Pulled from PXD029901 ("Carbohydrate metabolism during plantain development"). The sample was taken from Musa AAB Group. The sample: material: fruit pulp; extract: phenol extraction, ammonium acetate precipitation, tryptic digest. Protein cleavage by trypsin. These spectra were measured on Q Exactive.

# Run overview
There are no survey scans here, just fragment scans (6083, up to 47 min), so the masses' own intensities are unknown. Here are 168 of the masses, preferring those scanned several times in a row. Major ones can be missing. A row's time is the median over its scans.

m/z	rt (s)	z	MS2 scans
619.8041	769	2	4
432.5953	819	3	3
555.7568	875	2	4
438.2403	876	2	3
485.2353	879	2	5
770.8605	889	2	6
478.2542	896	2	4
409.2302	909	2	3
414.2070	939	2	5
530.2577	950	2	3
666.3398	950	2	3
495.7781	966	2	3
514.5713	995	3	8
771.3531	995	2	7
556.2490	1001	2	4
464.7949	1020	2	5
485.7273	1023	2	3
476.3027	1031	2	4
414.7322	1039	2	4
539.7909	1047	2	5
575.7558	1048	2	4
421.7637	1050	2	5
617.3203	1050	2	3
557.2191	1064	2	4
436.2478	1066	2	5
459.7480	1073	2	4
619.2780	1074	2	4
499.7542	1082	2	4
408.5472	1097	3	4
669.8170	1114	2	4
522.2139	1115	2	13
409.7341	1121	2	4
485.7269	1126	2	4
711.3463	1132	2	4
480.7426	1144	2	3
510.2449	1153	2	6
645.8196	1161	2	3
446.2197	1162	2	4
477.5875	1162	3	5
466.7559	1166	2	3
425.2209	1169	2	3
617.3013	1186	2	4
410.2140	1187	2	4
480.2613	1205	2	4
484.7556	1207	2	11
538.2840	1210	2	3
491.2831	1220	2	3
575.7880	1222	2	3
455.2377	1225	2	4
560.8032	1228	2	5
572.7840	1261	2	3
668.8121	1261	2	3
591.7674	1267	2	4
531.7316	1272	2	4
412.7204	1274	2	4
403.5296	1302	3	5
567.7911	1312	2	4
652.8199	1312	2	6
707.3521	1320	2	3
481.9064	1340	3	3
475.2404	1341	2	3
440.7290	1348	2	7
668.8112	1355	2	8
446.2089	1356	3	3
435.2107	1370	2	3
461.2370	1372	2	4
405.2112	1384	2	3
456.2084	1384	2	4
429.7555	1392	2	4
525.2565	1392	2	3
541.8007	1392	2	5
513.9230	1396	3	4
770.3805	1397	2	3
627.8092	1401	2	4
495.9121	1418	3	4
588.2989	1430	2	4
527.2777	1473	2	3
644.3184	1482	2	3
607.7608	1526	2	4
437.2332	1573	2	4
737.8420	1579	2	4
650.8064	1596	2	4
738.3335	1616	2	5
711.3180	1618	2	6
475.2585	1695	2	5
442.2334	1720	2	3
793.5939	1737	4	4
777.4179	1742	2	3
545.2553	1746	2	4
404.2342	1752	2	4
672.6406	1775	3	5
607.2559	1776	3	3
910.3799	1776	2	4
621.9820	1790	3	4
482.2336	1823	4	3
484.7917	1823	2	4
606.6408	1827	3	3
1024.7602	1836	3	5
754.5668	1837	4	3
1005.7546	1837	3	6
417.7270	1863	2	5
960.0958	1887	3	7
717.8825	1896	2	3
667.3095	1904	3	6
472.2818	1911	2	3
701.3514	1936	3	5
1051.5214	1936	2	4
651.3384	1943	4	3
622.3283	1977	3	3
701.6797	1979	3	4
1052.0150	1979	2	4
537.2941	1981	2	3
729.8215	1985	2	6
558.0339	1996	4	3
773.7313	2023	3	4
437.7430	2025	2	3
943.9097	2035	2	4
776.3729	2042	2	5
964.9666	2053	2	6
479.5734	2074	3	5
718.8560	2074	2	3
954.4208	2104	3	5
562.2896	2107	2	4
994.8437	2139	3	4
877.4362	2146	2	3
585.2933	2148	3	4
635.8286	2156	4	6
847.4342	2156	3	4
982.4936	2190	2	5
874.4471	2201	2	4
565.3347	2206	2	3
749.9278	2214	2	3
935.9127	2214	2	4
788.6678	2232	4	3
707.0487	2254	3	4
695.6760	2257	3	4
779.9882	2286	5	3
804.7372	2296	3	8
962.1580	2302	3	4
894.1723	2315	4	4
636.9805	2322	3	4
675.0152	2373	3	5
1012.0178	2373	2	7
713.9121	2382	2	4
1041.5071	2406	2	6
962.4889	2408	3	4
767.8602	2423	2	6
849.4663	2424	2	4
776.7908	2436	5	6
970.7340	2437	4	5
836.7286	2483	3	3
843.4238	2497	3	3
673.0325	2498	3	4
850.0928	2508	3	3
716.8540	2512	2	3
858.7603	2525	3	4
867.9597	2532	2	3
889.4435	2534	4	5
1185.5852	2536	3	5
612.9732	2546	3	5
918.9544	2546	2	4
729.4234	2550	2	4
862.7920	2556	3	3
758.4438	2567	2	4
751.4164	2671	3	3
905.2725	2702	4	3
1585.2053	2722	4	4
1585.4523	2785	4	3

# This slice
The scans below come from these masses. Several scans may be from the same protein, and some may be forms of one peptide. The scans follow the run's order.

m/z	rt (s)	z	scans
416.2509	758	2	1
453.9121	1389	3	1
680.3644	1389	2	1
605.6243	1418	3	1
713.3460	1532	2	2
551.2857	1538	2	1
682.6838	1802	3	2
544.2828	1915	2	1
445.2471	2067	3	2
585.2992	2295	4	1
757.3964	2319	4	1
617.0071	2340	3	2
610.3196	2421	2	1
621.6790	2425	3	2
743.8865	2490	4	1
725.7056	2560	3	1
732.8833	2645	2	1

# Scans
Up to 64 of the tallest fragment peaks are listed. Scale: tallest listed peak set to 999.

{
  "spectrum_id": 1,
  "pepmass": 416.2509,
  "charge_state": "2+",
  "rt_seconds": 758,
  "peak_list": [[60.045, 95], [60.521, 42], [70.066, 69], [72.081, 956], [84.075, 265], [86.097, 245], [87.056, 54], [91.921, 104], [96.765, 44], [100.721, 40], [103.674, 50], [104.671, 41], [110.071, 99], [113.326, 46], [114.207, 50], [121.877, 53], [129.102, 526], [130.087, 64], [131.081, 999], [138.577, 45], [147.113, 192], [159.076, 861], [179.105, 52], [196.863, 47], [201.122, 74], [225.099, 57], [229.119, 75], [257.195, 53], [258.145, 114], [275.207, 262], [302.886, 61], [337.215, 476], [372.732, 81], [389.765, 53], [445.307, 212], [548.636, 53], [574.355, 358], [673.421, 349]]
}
Peptide: SAVEAVKK
Assignment confidence: secure
Peak labels: a1 = 60.045 | immonium V = 72.081 | y1-18 = 129.102 | y1-17 = 130.087 | a2 = 131.081 | y1 = 147.113 | b2 = 159.076 | int. VE-28 = 201.122 | int. VE = 229.119 | y2-18 = 257.195 | b3 = 258.145 | y2 = 275.207 | y6(2+) = 337.215 | y7(2+) = 372.732 | y5 = 574.355 | y6 = 673.421

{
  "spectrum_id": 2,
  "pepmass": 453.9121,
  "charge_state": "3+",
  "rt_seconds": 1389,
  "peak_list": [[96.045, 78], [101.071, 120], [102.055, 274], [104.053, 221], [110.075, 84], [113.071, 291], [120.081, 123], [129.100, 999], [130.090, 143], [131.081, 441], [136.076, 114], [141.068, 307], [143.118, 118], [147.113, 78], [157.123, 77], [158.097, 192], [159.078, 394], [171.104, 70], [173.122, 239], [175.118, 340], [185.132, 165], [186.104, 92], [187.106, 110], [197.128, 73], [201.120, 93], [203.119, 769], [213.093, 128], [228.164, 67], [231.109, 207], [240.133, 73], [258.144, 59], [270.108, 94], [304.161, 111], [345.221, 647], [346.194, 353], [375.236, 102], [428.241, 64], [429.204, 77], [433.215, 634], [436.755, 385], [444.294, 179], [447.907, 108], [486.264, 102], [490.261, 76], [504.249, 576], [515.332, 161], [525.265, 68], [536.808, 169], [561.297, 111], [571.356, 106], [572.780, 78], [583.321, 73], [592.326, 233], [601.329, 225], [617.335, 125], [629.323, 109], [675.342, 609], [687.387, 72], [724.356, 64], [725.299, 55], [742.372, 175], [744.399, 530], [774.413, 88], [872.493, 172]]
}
Peptide: EKGIDAQIASGGGR with an M+1 precursor
Assignment confidence: favoured
Peak labels: immonium Q = 101.071 | a1 = 102.055 | y1 = 175.118 | b2-18 = 240.133 | b2 = 258.144 | y5 = 433.215 | y6 = 504.249 | b5-18 = 525.265 | y7 = 617.335 | b7-18 = 724.356 | b7 = 742.372

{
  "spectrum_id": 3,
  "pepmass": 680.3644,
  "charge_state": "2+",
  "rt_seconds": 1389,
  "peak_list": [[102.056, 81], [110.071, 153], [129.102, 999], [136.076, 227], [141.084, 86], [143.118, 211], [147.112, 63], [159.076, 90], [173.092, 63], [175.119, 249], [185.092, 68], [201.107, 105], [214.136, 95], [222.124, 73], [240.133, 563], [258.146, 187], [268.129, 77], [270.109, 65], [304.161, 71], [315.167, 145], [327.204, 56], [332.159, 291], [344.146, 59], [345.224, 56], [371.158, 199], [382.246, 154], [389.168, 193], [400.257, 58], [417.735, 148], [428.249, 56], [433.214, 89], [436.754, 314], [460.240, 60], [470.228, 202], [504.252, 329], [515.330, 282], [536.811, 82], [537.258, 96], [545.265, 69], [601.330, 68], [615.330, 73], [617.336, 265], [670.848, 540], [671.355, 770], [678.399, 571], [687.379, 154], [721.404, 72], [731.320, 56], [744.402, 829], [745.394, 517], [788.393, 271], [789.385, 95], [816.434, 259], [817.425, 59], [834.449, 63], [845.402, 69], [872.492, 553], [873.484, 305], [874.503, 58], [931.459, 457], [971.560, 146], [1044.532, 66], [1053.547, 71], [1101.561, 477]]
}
Peptide: EKGIDAQIASGGGR with an M+1 precursor
Assignment confidence: probable
Peak labels: a1 = 102.056 | y1 = 175.119 | b2-18 = 240.133 | b2 = 258.146 | b3 = 315.167 | a4 = 400.257 | b4 = 428.249 | y5 = 433.214 | y6 = 504.252 | y13(2+) = 615.330 | y7 = 617.336 | precursor-18(2+) = 670.848 | precursor-18(2+) 13C = 671.355 | y8 = 745.394 | y9 = 816.434 | y10 = 931.459 | y11 = 1044.532 | y12 = 1101.561

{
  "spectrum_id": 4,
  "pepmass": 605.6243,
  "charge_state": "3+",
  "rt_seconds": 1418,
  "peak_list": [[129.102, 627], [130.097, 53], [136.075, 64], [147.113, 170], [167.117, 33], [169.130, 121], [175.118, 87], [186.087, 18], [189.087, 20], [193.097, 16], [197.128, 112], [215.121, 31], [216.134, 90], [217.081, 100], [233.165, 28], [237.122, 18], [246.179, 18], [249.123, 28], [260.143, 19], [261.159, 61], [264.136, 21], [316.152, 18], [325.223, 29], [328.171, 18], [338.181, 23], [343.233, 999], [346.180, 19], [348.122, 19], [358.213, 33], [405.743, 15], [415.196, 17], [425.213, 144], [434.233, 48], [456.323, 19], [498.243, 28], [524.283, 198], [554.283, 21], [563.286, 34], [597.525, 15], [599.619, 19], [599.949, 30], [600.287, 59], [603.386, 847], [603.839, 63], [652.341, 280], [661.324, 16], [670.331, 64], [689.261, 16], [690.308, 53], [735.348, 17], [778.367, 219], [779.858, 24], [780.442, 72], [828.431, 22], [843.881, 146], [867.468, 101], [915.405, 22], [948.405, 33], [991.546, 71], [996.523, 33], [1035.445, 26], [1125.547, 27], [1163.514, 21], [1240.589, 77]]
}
Peptide: KMSEVDEESKQVSYR
Assignment confidence: secure
Peak labels: immonium Y = 136.075 | y1 = 175.118 | b2 = 260.143 | int. SEV = 316.152 | y2 = 338.181 | int. MSE = 348.122 | y3 = 425.213 | y7(2+) = 434.233 | y4 = 524.283 | y9-18(2+) = 554.283 | y9(2+) = 563.286 | precursor-18(3+) = 599.619 | precursor-17(3+) = 599.949 | precursor-17(3+) 13C = 600.287 | y5 = 652.341 | y11-18(2+) = 661.324 | y11(2+) = 670.331 | b6 = 690.308 | y13(2+) = 778.367 | y6 = 780.442 | y14(2+) = 843.881 | y7 = 867.468 | b8 = 948.405 | y8 = 996.523 | b9 = 1035.445 | y9 = 1125.547 | b10 = 1163.514 | y10 = 1240.589

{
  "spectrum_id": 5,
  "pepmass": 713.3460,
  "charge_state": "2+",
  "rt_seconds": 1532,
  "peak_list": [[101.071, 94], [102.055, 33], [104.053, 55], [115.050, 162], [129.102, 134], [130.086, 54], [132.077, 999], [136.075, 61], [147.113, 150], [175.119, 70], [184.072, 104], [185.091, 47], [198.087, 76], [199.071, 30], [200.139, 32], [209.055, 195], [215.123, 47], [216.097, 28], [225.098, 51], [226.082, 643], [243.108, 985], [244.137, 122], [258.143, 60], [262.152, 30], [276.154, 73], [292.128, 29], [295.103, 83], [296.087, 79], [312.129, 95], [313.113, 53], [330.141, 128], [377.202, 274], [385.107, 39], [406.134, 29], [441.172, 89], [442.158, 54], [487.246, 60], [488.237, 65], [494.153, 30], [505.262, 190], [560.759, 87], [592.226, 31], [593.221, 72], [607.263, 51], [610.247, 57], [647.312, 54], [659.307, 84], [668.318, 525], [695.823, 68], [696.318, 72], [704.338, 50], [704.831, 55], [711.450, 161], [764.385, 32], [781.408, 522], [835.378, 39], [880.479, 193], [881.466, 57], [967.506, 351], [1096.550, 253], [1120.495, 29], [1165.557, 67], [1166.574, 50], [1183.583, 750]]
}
Peptide: NQSESVIYQTEK
Assignment confidence: secure
Peak labels: immonium Q = 101.071 | immonium E = 102.055 | y1-18 = 129.102 | y1-17 = 130.086 | immonium Y = 136.075 | y1 = 147.113 | int. QS-18 = 198.087 | int. QS = 216.097 | b2-18 = 225.098 | b2-17 = 226.082 | b2 = 243.108 | y2-18 = 258.143 | y2 = 276.154 | int. YQ = 292.128 | b3-18 = 312.129 | b3-17 = 313.113 | b3 = 330.141 | y3 = 377.202 | b4-18 = 441.172 | b4-17 = 442.158 | y4-18 = 487.246 | y4-17 = 488.237 | y4 = 505.262 | y11-18(2+) = 647.312 | y5 = 668.318 | precursor-18(2+) = 704.338 | precursor-17(2+) = 704.831 | y6-17 = 764.385 | y6 = 781.408 | y7 = 880.479 | y8 = 967.506 | y9 = 1096.550 | y10 = 1183.583

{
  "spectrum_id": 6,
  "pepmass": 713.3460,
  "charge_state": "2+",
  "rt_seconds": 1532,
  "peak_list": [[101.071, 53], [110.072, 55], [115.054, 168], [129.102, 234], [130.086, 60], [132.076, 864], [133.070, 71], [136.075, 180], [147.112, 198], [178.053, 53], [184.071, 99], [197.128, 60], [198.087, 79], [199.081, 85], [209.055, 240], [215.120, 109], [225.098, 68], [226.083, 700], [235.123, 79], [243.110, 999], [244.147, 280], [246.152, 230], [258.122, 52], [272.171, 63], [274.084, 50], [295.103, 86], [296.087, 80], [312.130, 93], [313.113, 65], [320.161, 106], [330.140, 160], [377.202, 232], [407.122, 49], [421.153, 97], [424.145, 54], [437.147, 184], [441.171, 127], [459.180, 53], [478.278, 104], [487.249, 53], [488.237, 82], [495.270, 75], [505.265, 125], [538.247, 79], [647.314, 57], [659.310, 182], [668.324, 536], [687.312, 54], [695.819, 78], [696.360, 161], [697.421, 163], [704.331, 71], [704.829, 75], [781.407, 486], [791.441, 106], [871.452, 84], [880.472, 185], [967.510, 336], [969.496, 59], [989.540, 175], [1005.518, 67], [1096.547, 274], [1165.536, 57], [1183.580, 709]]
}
The same precursor as scan 5 and at about the same time. Recurring here: that scan's y3, y4, y5, y6, y7, y8, y9 and y10.
Peptide: NQSESVIYQTEK
Assignment confidence: secure
Peak labels: immonium Q = 101.071 | y1-18 = 129.102 | y1-17 = 130.086 | immonium Y = 136.075 | y1 = 147.112 | b2-18 = 225.098 | b2-17 = 226.083 | b2 = 243.110 | b3-18 = 312.130 | b3-17 = 313.113 | b3 = 330.140 | y3 = 377.202 | b4-18 = 441.171 | b4 = 459.180 | y4-18 = 487.249 | y4-17 = 488.237 | y4 = 505.265 | y11-18(2+) = 647.314 | y5 = 668.324 | precursor-18(2+) = 704.331 | precursor-17(2+) = 704.829 | y6 = 781.407 | y7 = 880.472 | y8 = 967.510 | y9 = 1096.547 | y10 = 1183.580

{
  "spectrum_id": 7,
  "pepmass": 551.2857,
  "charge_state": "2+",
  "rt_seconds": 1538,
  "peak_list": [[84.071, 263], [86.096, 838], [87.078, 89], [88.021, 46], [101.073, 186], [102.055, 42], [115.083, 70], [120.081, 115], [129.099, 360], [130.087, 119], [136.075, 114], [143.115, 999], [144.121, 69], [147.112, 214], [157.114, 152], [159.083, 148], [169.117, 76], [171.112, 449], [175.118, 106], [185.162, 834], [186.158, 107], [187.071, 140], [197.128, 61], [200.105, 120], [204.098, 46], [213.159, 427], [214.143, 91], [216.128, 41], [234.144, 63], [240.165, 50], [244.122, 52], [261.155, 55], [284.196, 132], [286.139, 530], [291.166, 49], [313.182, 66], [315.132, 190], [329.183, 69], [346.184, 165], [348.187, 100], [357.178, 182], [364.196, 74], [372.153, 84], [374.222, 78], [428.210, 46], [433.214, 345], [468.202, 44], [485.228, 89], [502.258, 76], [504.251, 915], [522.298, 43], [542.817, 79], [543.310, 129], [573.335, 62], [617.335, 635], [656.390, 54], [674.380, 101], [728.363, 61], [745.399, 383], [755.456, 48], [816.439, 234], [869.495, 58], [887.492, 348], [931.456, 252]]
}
Peptide: GIDAQIASGGGR
Assignment confidence: secure
Peak labels: immonium L/I = 86.096 | a2 = 143.115 | b2 = 171.112 | y1 = 175.118 | int. DA = 187.071 | int. AQ = 200.105 | b3 = 286.139 | a4 = 329.183 | y4 = 346.184 | b4 = 357.178 | y8-18(2+) = 364.196 | int. IDAQ = 428.210 | y5 = 433.214 | y6 = 504.251 | y7 = 617.335 | y8-17 = 728.363 | y8 = 745.399 | y10 = 931.456

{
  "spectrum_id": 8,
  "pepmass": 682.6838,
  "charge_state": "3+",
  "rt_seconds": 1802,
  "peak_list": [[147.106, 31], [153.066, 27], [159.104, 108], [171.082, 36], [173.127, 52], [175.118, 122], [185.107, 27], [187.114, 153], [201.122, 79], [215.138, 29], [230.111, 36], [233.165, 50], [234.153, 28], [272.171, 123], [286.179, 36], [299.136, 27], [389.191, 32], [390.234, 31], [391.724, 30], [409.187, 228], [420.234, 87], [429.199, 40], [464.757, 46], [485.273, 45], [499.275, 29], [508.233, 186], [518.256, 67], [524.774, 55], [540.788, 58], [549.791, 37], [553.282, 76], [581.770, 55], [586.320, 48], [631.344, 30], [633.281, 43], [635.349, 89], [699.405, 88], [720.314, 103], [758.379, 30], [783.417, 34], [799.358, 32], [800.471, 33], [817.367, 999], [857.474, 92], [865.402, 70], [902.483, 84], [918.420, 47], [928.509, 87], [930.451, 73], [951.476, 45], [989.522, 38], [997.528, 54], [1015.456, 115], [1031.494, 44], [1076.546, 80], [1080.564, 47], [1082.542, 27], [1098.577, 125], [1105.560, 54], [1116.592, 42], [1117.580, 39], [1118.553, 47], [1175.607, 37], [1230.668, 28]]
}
Peptide: KQDITITGASTLPSDEVDR
Assignment confidence: secure
Peak labels: y1 = 175.118 | int. IT = 215.138 | int. TGA = 230.111 | b7-18(2+) = 391.724 | y7(2+) = 409.187 | b8-18(2+) = 420.234 | b9(2+) = 464.757 | b4 = 485.273 | b10-18(2+) = 499.275 | y4 = 518.256 | b11-18(2+) = 549.791 | b5 = 586.320 | y5 = 633.281 | b6 = 699.405 | y6 = 720.314 | b7-17 = 783.417 | y7-18 = 799.358 | y7 = 817.367 | b8 = 857.474 | b9 = 928.509 | y8 = 930.451 | b10-18 = 997.528 | y9 = 1031.494 | b11-18 = 1098.577 | b11 = 1116.592

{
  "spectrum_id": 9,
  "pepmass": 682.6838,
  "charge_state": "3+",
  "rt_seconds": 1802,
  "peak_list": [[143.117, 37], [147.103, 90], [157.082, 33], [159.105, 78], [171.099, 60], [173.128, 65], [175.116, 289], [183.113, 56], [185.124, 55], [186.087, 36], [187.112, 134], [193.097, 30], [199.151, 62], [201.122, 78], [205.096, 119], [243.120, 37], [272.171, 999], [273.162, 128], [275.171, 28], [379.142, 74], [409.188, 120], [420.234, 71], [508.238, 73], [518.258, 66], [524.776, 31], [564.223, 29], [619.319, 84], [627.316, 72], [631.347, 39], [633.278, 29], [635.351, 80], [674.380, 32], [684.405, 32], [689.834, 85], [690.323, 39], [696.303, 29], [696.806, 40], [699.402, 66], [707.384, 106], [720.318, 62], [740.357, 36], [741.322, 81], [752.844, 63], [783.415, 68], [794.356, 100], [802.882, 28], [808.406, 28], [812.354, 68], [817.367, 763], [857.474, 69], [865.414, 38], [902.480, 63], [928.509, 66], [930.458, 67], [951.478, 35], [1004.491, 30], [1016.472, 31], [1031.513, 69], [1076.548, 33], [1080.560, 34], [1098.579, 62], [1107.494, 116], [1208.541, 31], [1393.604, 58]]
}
Same precursor as scan 8 and at about the same time. Recurring here: that scan's y1, y4, y5, y6, y7, y7(2+), y8 and y9.
Peptide: KQDITITGASTLPSDEVDR
Assignment confidence: secure
Peak labels: y1 = 175.116 | y7(2+) = 409.188 | b8-18(2+) = 420.234 | y4 = 518.258 | y5 = 633.278 | b6 = 699.402 | b14(2+) = 707.384 | y6 = 720.318 | b7-17 = 783.415 | y7 = 817.367 | b8 = 857.474 | b9 = 928.509 | y8 = 930.458 | y9 = 1031.513 | b11-18 = 1098.579

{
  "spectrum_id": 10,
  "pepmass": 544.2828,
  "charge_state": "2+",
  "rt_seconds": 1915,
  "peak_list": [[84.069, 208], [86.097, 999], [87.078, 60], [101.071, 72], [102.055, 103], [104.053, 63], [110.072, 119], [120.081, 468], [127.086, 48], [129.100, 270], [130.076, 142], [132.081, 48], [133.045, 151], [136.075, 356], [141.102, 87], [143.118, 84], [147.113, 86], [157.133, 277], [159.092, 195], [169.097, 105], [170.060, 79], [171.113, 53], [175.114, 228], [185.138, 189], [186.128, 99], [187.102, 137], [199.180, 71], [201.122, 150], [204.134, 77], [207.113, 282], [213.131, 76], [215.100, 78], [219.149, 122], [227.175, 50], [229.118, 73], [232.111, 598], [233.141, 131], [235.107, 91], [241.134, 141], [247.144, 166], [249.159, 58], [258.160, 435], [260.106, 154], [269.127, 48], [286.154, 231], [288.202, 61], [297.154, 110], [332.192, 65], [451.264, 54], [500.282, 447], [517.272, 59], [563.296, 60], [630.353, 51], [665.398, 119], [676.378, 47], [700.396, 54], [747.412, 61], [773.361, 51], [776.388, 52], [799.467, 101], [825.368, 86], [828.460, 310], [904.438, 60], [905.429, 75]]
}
Peptide: C(+57.02)VYTIYIR
Assignment confidence: probable
Peak labels: immonium L/I = 86.097 | a1 = 133.045 | immonium Y = 136.075 | a2 = 232.111 | b2 = 260.106 | y2 = 288.202 | y3 = 451.264 | y5 = 665.398 | y6 = 828.460

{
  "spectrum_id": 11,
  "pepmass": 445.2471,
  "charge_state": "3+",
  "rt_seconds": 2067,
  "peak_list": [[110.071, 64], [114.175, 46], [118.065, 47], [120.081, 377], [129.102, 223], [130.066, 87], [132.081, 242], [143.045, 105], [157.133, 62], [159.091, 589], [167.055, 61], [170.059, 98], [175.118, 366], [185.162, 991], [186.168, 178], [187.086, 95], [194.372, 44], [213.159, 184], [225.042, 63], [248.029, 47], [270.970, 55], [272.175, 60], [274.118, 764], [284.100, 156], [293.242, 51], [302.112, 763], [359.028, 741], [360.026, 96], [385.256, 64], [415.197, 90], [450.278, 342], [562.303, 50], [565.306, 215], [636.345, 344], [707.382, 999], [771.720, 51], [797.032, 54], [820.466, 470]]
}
Peptide: IVDWLAADFKR
Assignment confidence: secure
Peak labels: immonium F = 120.081 | immonium W = 159.091 | y1 = 175.118 | a2 = 185.162 | b2 = 213.159 | int. DW-28 = 274.118 | int. DW = 302.112 | int. DWL = 415.197 | y3 = 450.278 | y4 = 565.306 | y5 = 636.345 | y6 = 707.382 | y7 = 820.466

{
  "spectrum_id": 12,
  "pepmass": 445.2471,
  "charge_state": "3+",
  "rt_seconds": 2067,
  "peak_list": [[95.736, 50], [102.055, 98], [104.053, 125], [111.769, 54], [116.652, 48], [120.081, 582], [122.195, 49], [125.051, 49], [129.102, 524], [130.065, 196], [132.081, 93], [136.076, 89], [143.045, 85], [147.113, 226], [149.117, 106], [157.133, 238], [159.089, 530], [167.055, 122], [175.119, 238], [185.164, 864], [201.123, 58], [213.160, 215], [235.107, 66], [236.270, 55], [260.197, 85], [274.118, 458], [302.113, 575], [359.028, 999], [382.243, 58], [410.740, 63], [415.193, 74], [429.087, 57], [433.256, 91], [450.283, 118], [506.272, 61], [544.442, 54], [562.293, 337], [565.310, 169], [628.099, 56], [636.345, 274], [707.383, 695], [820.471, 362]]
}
The same precursor as scan 11 and at about the same time. Shared peaks include scan 11's b2, y1, y3, y4, y5, y6 and y7.
Peptide: IVDWLAADFKR
Assignment confidence: secure
Peak labels: immonium F = 120.081 | immonium W = 159.089 | y1 = 175.119 | a2 = 185.164 | b2 = 213.160 | int. DW-28 = 274.118 | int. DW = 302.113 | y7(2+) = 410.740 | y3-17 = 433.256 | y3 = 450.283 | y4 = 565.310 | y5 = 636.345 | y6 = 707.383 | y7 = 820.471

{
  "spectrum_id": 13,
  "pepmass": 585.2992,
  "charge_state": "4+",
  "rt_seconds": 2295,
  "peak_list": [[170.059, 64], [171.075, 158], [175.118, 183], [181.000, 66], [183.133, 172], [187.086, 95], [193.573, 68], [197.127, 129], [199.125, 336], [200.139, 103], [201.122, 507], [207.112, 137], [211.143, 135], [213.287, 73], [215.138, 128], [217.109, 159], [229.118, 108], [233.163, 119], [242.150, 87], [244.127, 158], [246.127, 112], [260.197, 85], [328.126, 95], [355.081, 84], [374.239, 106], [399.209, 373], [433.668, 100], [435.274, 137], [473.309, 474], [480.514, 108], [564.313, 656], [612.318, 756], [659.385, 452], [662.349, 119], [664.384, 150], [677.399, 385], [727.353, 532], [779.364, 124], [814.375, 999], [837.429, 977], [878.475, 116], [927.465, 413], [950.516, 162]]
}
Peptide: ESFDQGTLHLIGLLSDGGVHSR
Assignment confidence: probable
Peak labels: y1 = 175.118 | y3 = 399.209 | y6 = 612.318 | y7 = 727.353 | y8 = 814.375 | y9 = 927.465
Likely co-fragmented peptide: YKETWPLC(+57.02)IEFLR (3+, m/z 585.64): y4 = 564.313 | y5 = 677.399 | y6 = 837.429 | y7 = 950.516

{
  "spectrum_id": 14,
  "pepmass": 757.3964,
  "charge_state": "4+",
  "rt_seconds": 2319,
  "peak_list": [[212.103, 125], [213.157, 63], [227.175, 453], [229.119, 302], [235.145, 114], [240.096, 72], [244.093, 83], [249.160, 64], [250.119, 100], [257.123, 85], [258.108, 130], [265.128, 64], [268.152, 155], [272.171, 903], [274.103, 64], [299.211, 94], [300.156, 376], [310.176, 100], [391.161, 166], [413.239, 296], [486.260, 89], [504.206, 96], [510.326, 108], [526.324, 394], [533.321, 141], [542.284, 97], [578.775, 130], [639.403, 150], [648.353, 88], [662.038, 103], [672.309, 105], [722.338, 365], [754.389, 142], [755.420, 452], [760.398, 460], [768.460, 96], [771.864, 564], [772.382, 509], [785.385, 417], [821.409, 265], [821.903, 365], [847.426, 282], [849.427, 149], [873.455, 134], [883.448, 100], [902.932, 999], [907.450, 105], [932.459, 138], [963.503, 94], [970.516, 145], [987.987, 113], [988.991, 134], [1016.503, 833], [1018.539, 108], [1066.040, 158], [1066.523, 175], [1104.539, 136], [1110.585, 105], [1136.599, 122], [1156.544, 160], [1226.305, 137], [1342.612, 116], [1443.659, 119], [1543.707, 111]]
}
Peptide: IILDAIEQVGGIYVVTADHGNAEDMVKR
Assignment confidence: secure
Peak labels: b2 = 227.175 | int. LDA = 300.156 | int. ILDA = 413.239 | b5 = 526.324 | y4 = 533.321 | y10(2+) = 578.775 | b6 = 639.403 | y5 = 648.353 | y13(2+) = 722.338 | b7 = 768.460 | y14(2+) = 771.864 | y15(2+) = 821.409 | y16(2+) = 902.932 | y18(2+) = 987.987 | y19(2+) = 1016.503 | y20(2+) = 1066.040 | y10 = 1156.544 | y12 = 1342.612 | y13 = 1443.659

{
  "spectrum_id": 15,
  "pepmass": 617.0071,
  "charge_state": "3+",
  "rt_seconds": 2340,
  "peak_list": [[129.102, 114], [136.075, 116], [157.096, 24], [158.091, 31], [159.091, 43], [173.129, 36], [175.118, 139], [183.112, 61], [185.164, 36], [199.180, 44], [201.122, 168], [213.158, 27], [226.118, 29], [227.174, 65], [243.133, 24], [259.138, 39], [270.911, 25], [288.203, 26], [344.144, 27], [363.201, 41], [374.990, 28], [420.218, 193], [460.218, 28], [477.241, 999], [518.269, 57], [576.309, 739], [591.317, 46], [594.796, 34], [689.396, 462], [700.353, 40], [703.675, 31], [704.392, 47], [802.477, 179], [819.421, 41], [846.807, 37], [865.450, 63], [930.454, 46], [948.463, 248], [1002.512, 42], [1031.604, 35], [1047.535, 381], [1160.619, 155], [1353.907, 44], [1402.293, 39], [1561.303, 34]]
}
Peptide: LSFKDIDEVILVGGSTR
Assignment confidence: uncertain
Alternatives: LSFKDLDEVILVGGSTR [uncertain]
The sequence fits with Ile and with Leu.
Peak labels for the leading candidate: int. VG-28 = 129.102 | int. VG = 157.096 | y1-17 = 158.091 | a2 = 173.129 | y1 = 175.118 | b2-18 = 183.112 | int. VI-28 = 185.164 | int. IL-28 = 199.180 | b2 = 201.122 | int. VI = 213.158 | int. IL = 227.174 | y2-17 = 259.138 | int. DID = 344.144 | y3 = 363.201 | y4 = 420.218 | y5-17 = 460.218 | y5 = 477.241 | y6 = 576.309 | b5 = 591.317 | y7 = 689.396 | b6 = 704.392 | y8 = 802.477 | b7 = 819.421 | b8-18 = 930.454 | b8 = 948.463 | b9 = 1047.535 | b10 = 1160.619

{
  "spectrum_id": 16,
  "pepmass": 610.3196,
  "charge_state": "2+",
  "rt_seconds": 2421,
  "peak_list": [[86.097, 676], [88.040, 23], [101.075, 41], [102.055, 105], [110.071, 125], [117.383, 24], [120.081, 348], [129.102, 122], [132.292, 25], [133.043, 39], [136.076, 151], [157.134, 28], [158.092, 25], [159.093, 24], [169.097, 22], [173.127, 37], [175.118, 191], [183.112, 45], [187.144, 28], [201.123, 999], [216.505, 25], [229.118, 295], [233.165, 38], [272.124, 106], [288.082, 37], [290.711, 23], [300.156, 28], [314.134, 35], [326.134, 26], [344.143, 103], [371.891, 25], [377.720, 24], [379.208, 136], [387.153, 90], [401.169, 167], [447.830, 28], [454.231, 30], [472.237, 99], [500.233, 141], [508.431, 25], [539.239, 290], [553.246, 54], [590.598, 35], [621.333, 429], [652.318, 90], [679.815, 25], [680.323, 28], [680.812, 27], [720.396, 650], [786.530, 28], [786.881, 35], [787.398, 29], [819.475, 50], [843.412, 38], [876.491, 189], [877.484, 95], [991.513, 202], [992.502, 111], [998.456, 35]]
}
Peptide: no confident match

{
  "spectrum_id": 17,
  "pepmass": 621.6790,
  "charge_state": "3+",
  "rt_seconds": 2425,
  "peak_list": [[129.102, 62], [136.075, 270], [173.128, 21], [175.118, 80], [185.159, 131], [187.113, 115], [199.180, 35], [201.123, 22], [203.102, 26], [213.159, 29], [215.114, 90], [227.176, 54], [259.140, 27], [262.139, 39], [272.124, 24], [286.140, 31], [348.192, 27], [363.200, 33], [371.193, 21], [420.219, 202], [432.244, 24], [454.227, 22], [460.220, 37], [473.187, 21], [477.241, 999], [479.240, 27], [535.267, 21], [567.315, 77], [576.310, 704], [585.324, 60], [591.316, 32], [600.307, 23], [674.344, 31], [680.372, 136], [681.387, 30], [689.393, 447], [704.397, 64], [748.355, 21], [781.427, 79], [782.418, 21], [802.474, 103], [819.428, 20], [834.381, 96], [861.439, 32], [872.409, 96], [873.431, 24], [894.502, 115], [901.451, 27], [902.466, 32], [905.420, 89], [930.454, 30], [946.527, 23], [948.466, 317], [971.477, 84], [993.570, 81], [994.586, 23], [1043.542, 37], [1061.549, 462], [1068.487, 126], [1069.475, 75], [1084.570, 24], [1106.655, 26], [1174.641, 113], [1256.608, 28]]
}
Peptide: LSFKDIDEIILVGGSTR
Assignment confidence: secure
Peak labels: a2 = 173.128 | y1 = 175.118 | int. II-28 = 199.180 | b2 = 201.123 | int. LV = 213.159 | int. II = 227.176 | y2-17 = 259.140 | b3 = 348.192 | y3 = 363.200 | y4 = 420.219 | y5-17 = 460.220 | int. DIDE = 473.187 | y5 = 477.241 | y6 = 576.310 | b5 = 591.316 | y7 = 689.393 | b6 = 704.397 | y8 = 802.474 | b7 = 819.428 | b8-18 = 930.454 | b8 = 948.466 | b9-18 = 1043.542 | b9 = 1061.549 | b10 = 1174.641
Likely co-fragmented peptide: LTLADALVYAC(+57.02)NQGIDK (3+, m/z 622.32): y2 = 262.139 | y4 = 432.244 | b6 = 585.324 | y6 = 674.344 | y7 = 834.381

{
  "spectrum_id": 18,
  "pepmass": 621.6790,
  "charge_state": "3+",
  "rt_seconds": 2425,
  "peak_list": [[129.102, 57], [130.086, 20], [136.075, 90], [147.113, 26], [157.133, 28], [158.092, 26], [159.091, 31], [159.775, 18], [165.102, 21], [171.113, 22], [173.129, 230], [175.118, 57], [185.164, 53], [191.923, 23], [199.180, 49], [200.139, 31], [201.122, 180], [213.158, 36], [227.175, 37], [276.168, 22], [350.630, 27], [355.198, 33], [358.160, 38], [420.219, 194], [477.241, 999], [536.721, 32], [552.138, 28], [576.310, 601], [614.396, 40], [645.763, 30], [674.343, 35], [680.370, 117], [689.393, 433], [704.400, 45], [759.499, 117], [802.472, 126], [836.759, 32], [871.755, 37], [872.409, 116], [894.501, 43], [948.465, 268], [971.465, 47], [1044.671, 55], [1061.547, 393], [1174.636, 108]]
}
The same precursor as scan 17 and at about the same time. Shared peaks include scan 17's b9, b10, y1, y4, y5, y6, y7 and y8.
Peptide: LSFKDIDEIILVGGSTR
Assignment confidence: secure
Peak labels: y1-17 = 158.092 | a2 = 173.129 | y1 = 175.118 | int. LV-28 = 185.164 | int. II-28 = 199.180 | b2 = 201.122 | int. LV = 213.158 | int. II = 227.175 | y2 = 276.168 | int. IDE = 358.160 | y4 = 420.219 | y5 = 477.241 | y6 = 576.310 | y7 = 689.393 | b6 = 704.400 | y8 = 802.472 | b8 = 948.465 | b9 = 1061.547 | b10 = 1174.636

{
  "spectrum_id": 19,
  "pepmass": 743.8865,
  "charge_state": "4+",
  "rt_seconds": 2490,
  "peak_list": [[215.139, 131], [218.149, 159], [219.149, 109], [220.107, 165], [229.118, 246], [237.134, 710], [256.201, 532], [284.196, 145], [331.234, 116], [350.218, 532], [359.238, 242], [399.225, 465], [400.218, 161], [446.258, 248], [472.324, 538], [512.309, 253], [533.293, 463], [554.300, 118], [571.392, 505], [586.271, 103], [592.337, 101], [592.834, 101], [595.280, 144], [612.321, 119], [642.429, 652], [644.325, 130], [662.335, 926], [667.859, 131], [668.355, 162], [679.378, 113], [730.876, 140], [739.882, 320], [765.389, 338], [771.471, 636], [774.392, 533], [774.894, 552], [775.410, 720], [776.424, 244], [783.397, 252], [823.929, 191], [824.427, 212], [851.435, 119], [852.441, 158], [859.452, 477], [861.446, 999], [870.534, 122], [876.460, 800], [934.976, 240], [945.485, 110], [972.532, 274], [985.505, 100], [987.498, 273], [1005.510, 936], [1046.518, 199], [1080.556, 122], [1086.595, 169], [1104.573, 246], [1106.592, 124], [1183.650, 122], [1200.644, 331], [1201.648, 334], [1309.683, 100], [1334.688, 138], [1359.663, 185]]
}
Peptide: VHILTDGRDVLDGSSVGFVETLESDLAK
Assignment confidence: secure
Peak labels: int. LT = 215.139 | y2 = 218.149 | int. LD = 229.118 | b2 = 237.134 | y3 = 331.234 | b3 = 350.218 | y4 = 446.258 | y5 = 533.293 | y6-18 = 644.325 | y6 = 662.335 | b12(2+) = 667.859 | b12(2+) 13C = 668.355 | b6 = 679.378 | b14-18(2+) = 730.876 | b14(2+) = 739.882 | y22(3+) = 765.389 | b15-18(2+) = 774.392 | b15-17(2+) = 774.894 | y7 = 775.410 | b15(2+) = 783.397 | b16-18(2+) = 823.929 | b16-17(2+) = 824.427 | b17-18(2+) = 852.441 | y8-17 = 859.452 | b17(2+) = 861.446 | y8 = 876.460 | b18(2+) = 934.976 | y9-18 = 987.498 | y9 = 1005.510 | y10 = 1104.573 | b10 = 1106.592 | b12 = 1334.688
Likely co-fragmented peptide: VAPTYHLYTPSEVEAVIARL (3+, m/z 743.74): y3 = 359.238 | y4 = 472.324 | y5 = 571.392 | y6 = 642.429 | y7 = 771.471 | y8 = 870.534 | b8 = 945.485 | b12 = 1359.663

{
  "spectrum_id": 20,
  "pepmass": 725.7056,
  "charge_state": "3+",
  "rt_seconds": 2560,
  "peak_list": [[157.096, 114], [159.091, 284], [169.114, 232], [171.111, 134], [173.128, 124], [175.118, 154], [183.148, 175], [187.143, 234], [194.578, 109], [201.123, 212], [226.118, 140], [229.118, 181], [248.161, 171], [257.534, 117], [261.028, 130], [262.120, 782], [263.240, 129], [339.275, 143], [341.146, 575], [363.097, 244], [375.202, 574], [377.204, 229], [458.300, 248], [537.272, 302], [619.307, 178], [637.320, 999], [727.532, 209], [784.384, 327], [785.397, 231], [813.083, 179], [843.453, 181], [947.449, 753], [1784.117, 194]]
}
Peptide: unidentified

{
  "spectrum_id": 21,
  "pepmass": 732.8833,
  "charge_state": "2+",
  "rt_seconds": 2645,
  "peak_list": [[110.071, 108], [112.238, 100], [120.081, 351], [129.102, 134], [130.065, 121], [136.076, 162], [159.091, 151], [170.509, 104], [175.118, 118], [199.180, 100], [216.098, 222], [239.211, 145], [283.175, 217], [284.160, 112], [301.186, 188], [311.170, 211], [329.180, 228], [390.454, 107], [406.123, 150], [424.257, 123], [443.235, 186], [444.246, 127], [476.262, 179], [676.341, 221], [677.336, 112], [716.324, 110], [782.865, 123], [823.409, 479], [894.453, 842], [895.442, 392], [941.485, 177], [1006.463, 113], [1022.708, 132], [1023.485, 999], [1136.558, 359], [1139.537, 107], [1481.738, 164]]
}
Peptide: GGTLLEAFAELMGR
Assignment confidence: probable
Peak labels: immonium F = 120.081 | y1 = 175.118 | b3 = 216.098 | a4 = 301.186 | b4-18 = 311.170 | b4 = 329.180 | b5-18 = 424.257 | y4 = 476.262 | y6 = 676.341 | y7 = 823.409 | y8 = 894.453 | y9-17 = 1006.463 | y9 = 1023.485 | y10 = 1136.558

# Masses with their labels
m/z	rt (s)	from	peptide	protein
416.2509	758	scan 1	SAVEAVKK	phosphoglycerate mutase (2,3-diphosphoglycerate-independent) (A0A804L1K0)
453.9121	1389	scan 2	EKGIDAQIASGGGR with an M+1 precursor (uncertain)	phosphoglycerate mutase (2,3-diphosphoglycerate-independent) (A0A804L1K0), if the peptide is right
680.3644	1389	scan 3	EKGIDAQIASGGGR with an M+1 precursor	phosphoglycerate mutase (2,3-diphosphoglycerate-independent) (A0A804L1K0)
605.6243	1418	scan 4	KMSEVDEESKQVSYR	(wild Malaysian banana) hypothetical protein (A0A804JM06)
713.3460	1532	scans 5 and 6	NQSESVIYQTEK	(wild Malaysian banana) hypothetical protein (A0A804JM06)
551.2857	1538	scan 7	GIDAQIASGGGR	phosphoglycerate mutase (2,3-diphosphoglycerate-independent) (A0A804L1K0)
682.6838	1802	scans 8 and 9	KQDITITGASTLPSDEVDR	(wild Malaysian banana) hypothetical protein (A0A804JM06)
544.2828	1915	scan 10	C(+57.02)VYTIYIR	(wild Malaysian banana) hypothetical protein (A0A804J6B4)
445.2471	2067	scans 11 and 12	IVDWLAADFKR	(wild Malaysian banana) hypothetical protein (A0A804JM06)
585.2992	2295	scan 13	ESFDQGTLHLIGLLSDGGVHSR	phosphoglycerate mutase (2,3-diphosphoglycerate-independent) (A0A804L1K0)
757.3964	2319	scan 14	IILDAIEQVGGIYVVTADHGNAEDMVKR	phosphoglycerate mutase (2,3-diphosphoglycerate-independent) (A0A804L1K0)
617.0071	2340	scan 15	LSFKDIDEVILVGGSTR (I or L uncertain)	a variant or close relative of (wild Malaysian banana) hypothetical protein (A0A804JM06)
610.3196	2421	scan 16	unlabelled	-
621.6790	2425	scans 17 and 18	LSFKDIDEIILVGGSTR	(wild Malaysian banana) hypothetical protein (A0A804JM06)
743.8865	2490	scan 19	VHILTDGRDVLDGSSVGFVETLESDLAK	phosphoglycerate mutase (2,3-diphosphoglycerate-independent) (A0A804L1K0)
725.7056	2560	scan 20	unlabelled	-
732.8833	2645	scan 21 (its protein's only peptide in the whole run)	GGTLLEAFAELMGR	Pyruvate dehydrogenase E1 component subunit alpha (A0A804L1Q4) (rests on one peptide)

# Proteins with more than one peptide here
- Scans 1, 3, 7, 13, 14 and 19: 6 peptides of phosphoglycerate mutase (2,3-diphosphoglycerate-independent) (GSMUA_331550.1, A0A804L1K0, Musa acuminata). These scans cover residues 121-142, 163-190, 193-206, 239-246 and 454-481 of its 558 residues. Scan 2 may belong here too.
- Scans 4, 5, 6, 8, 9, 11, 12, 15, 17 and 18: 6 peptides of (wild Malaysian banana) hypothetical protein (GSMUA_176280.1, A0A804JM06, Musa acuminata) or of its close relatives.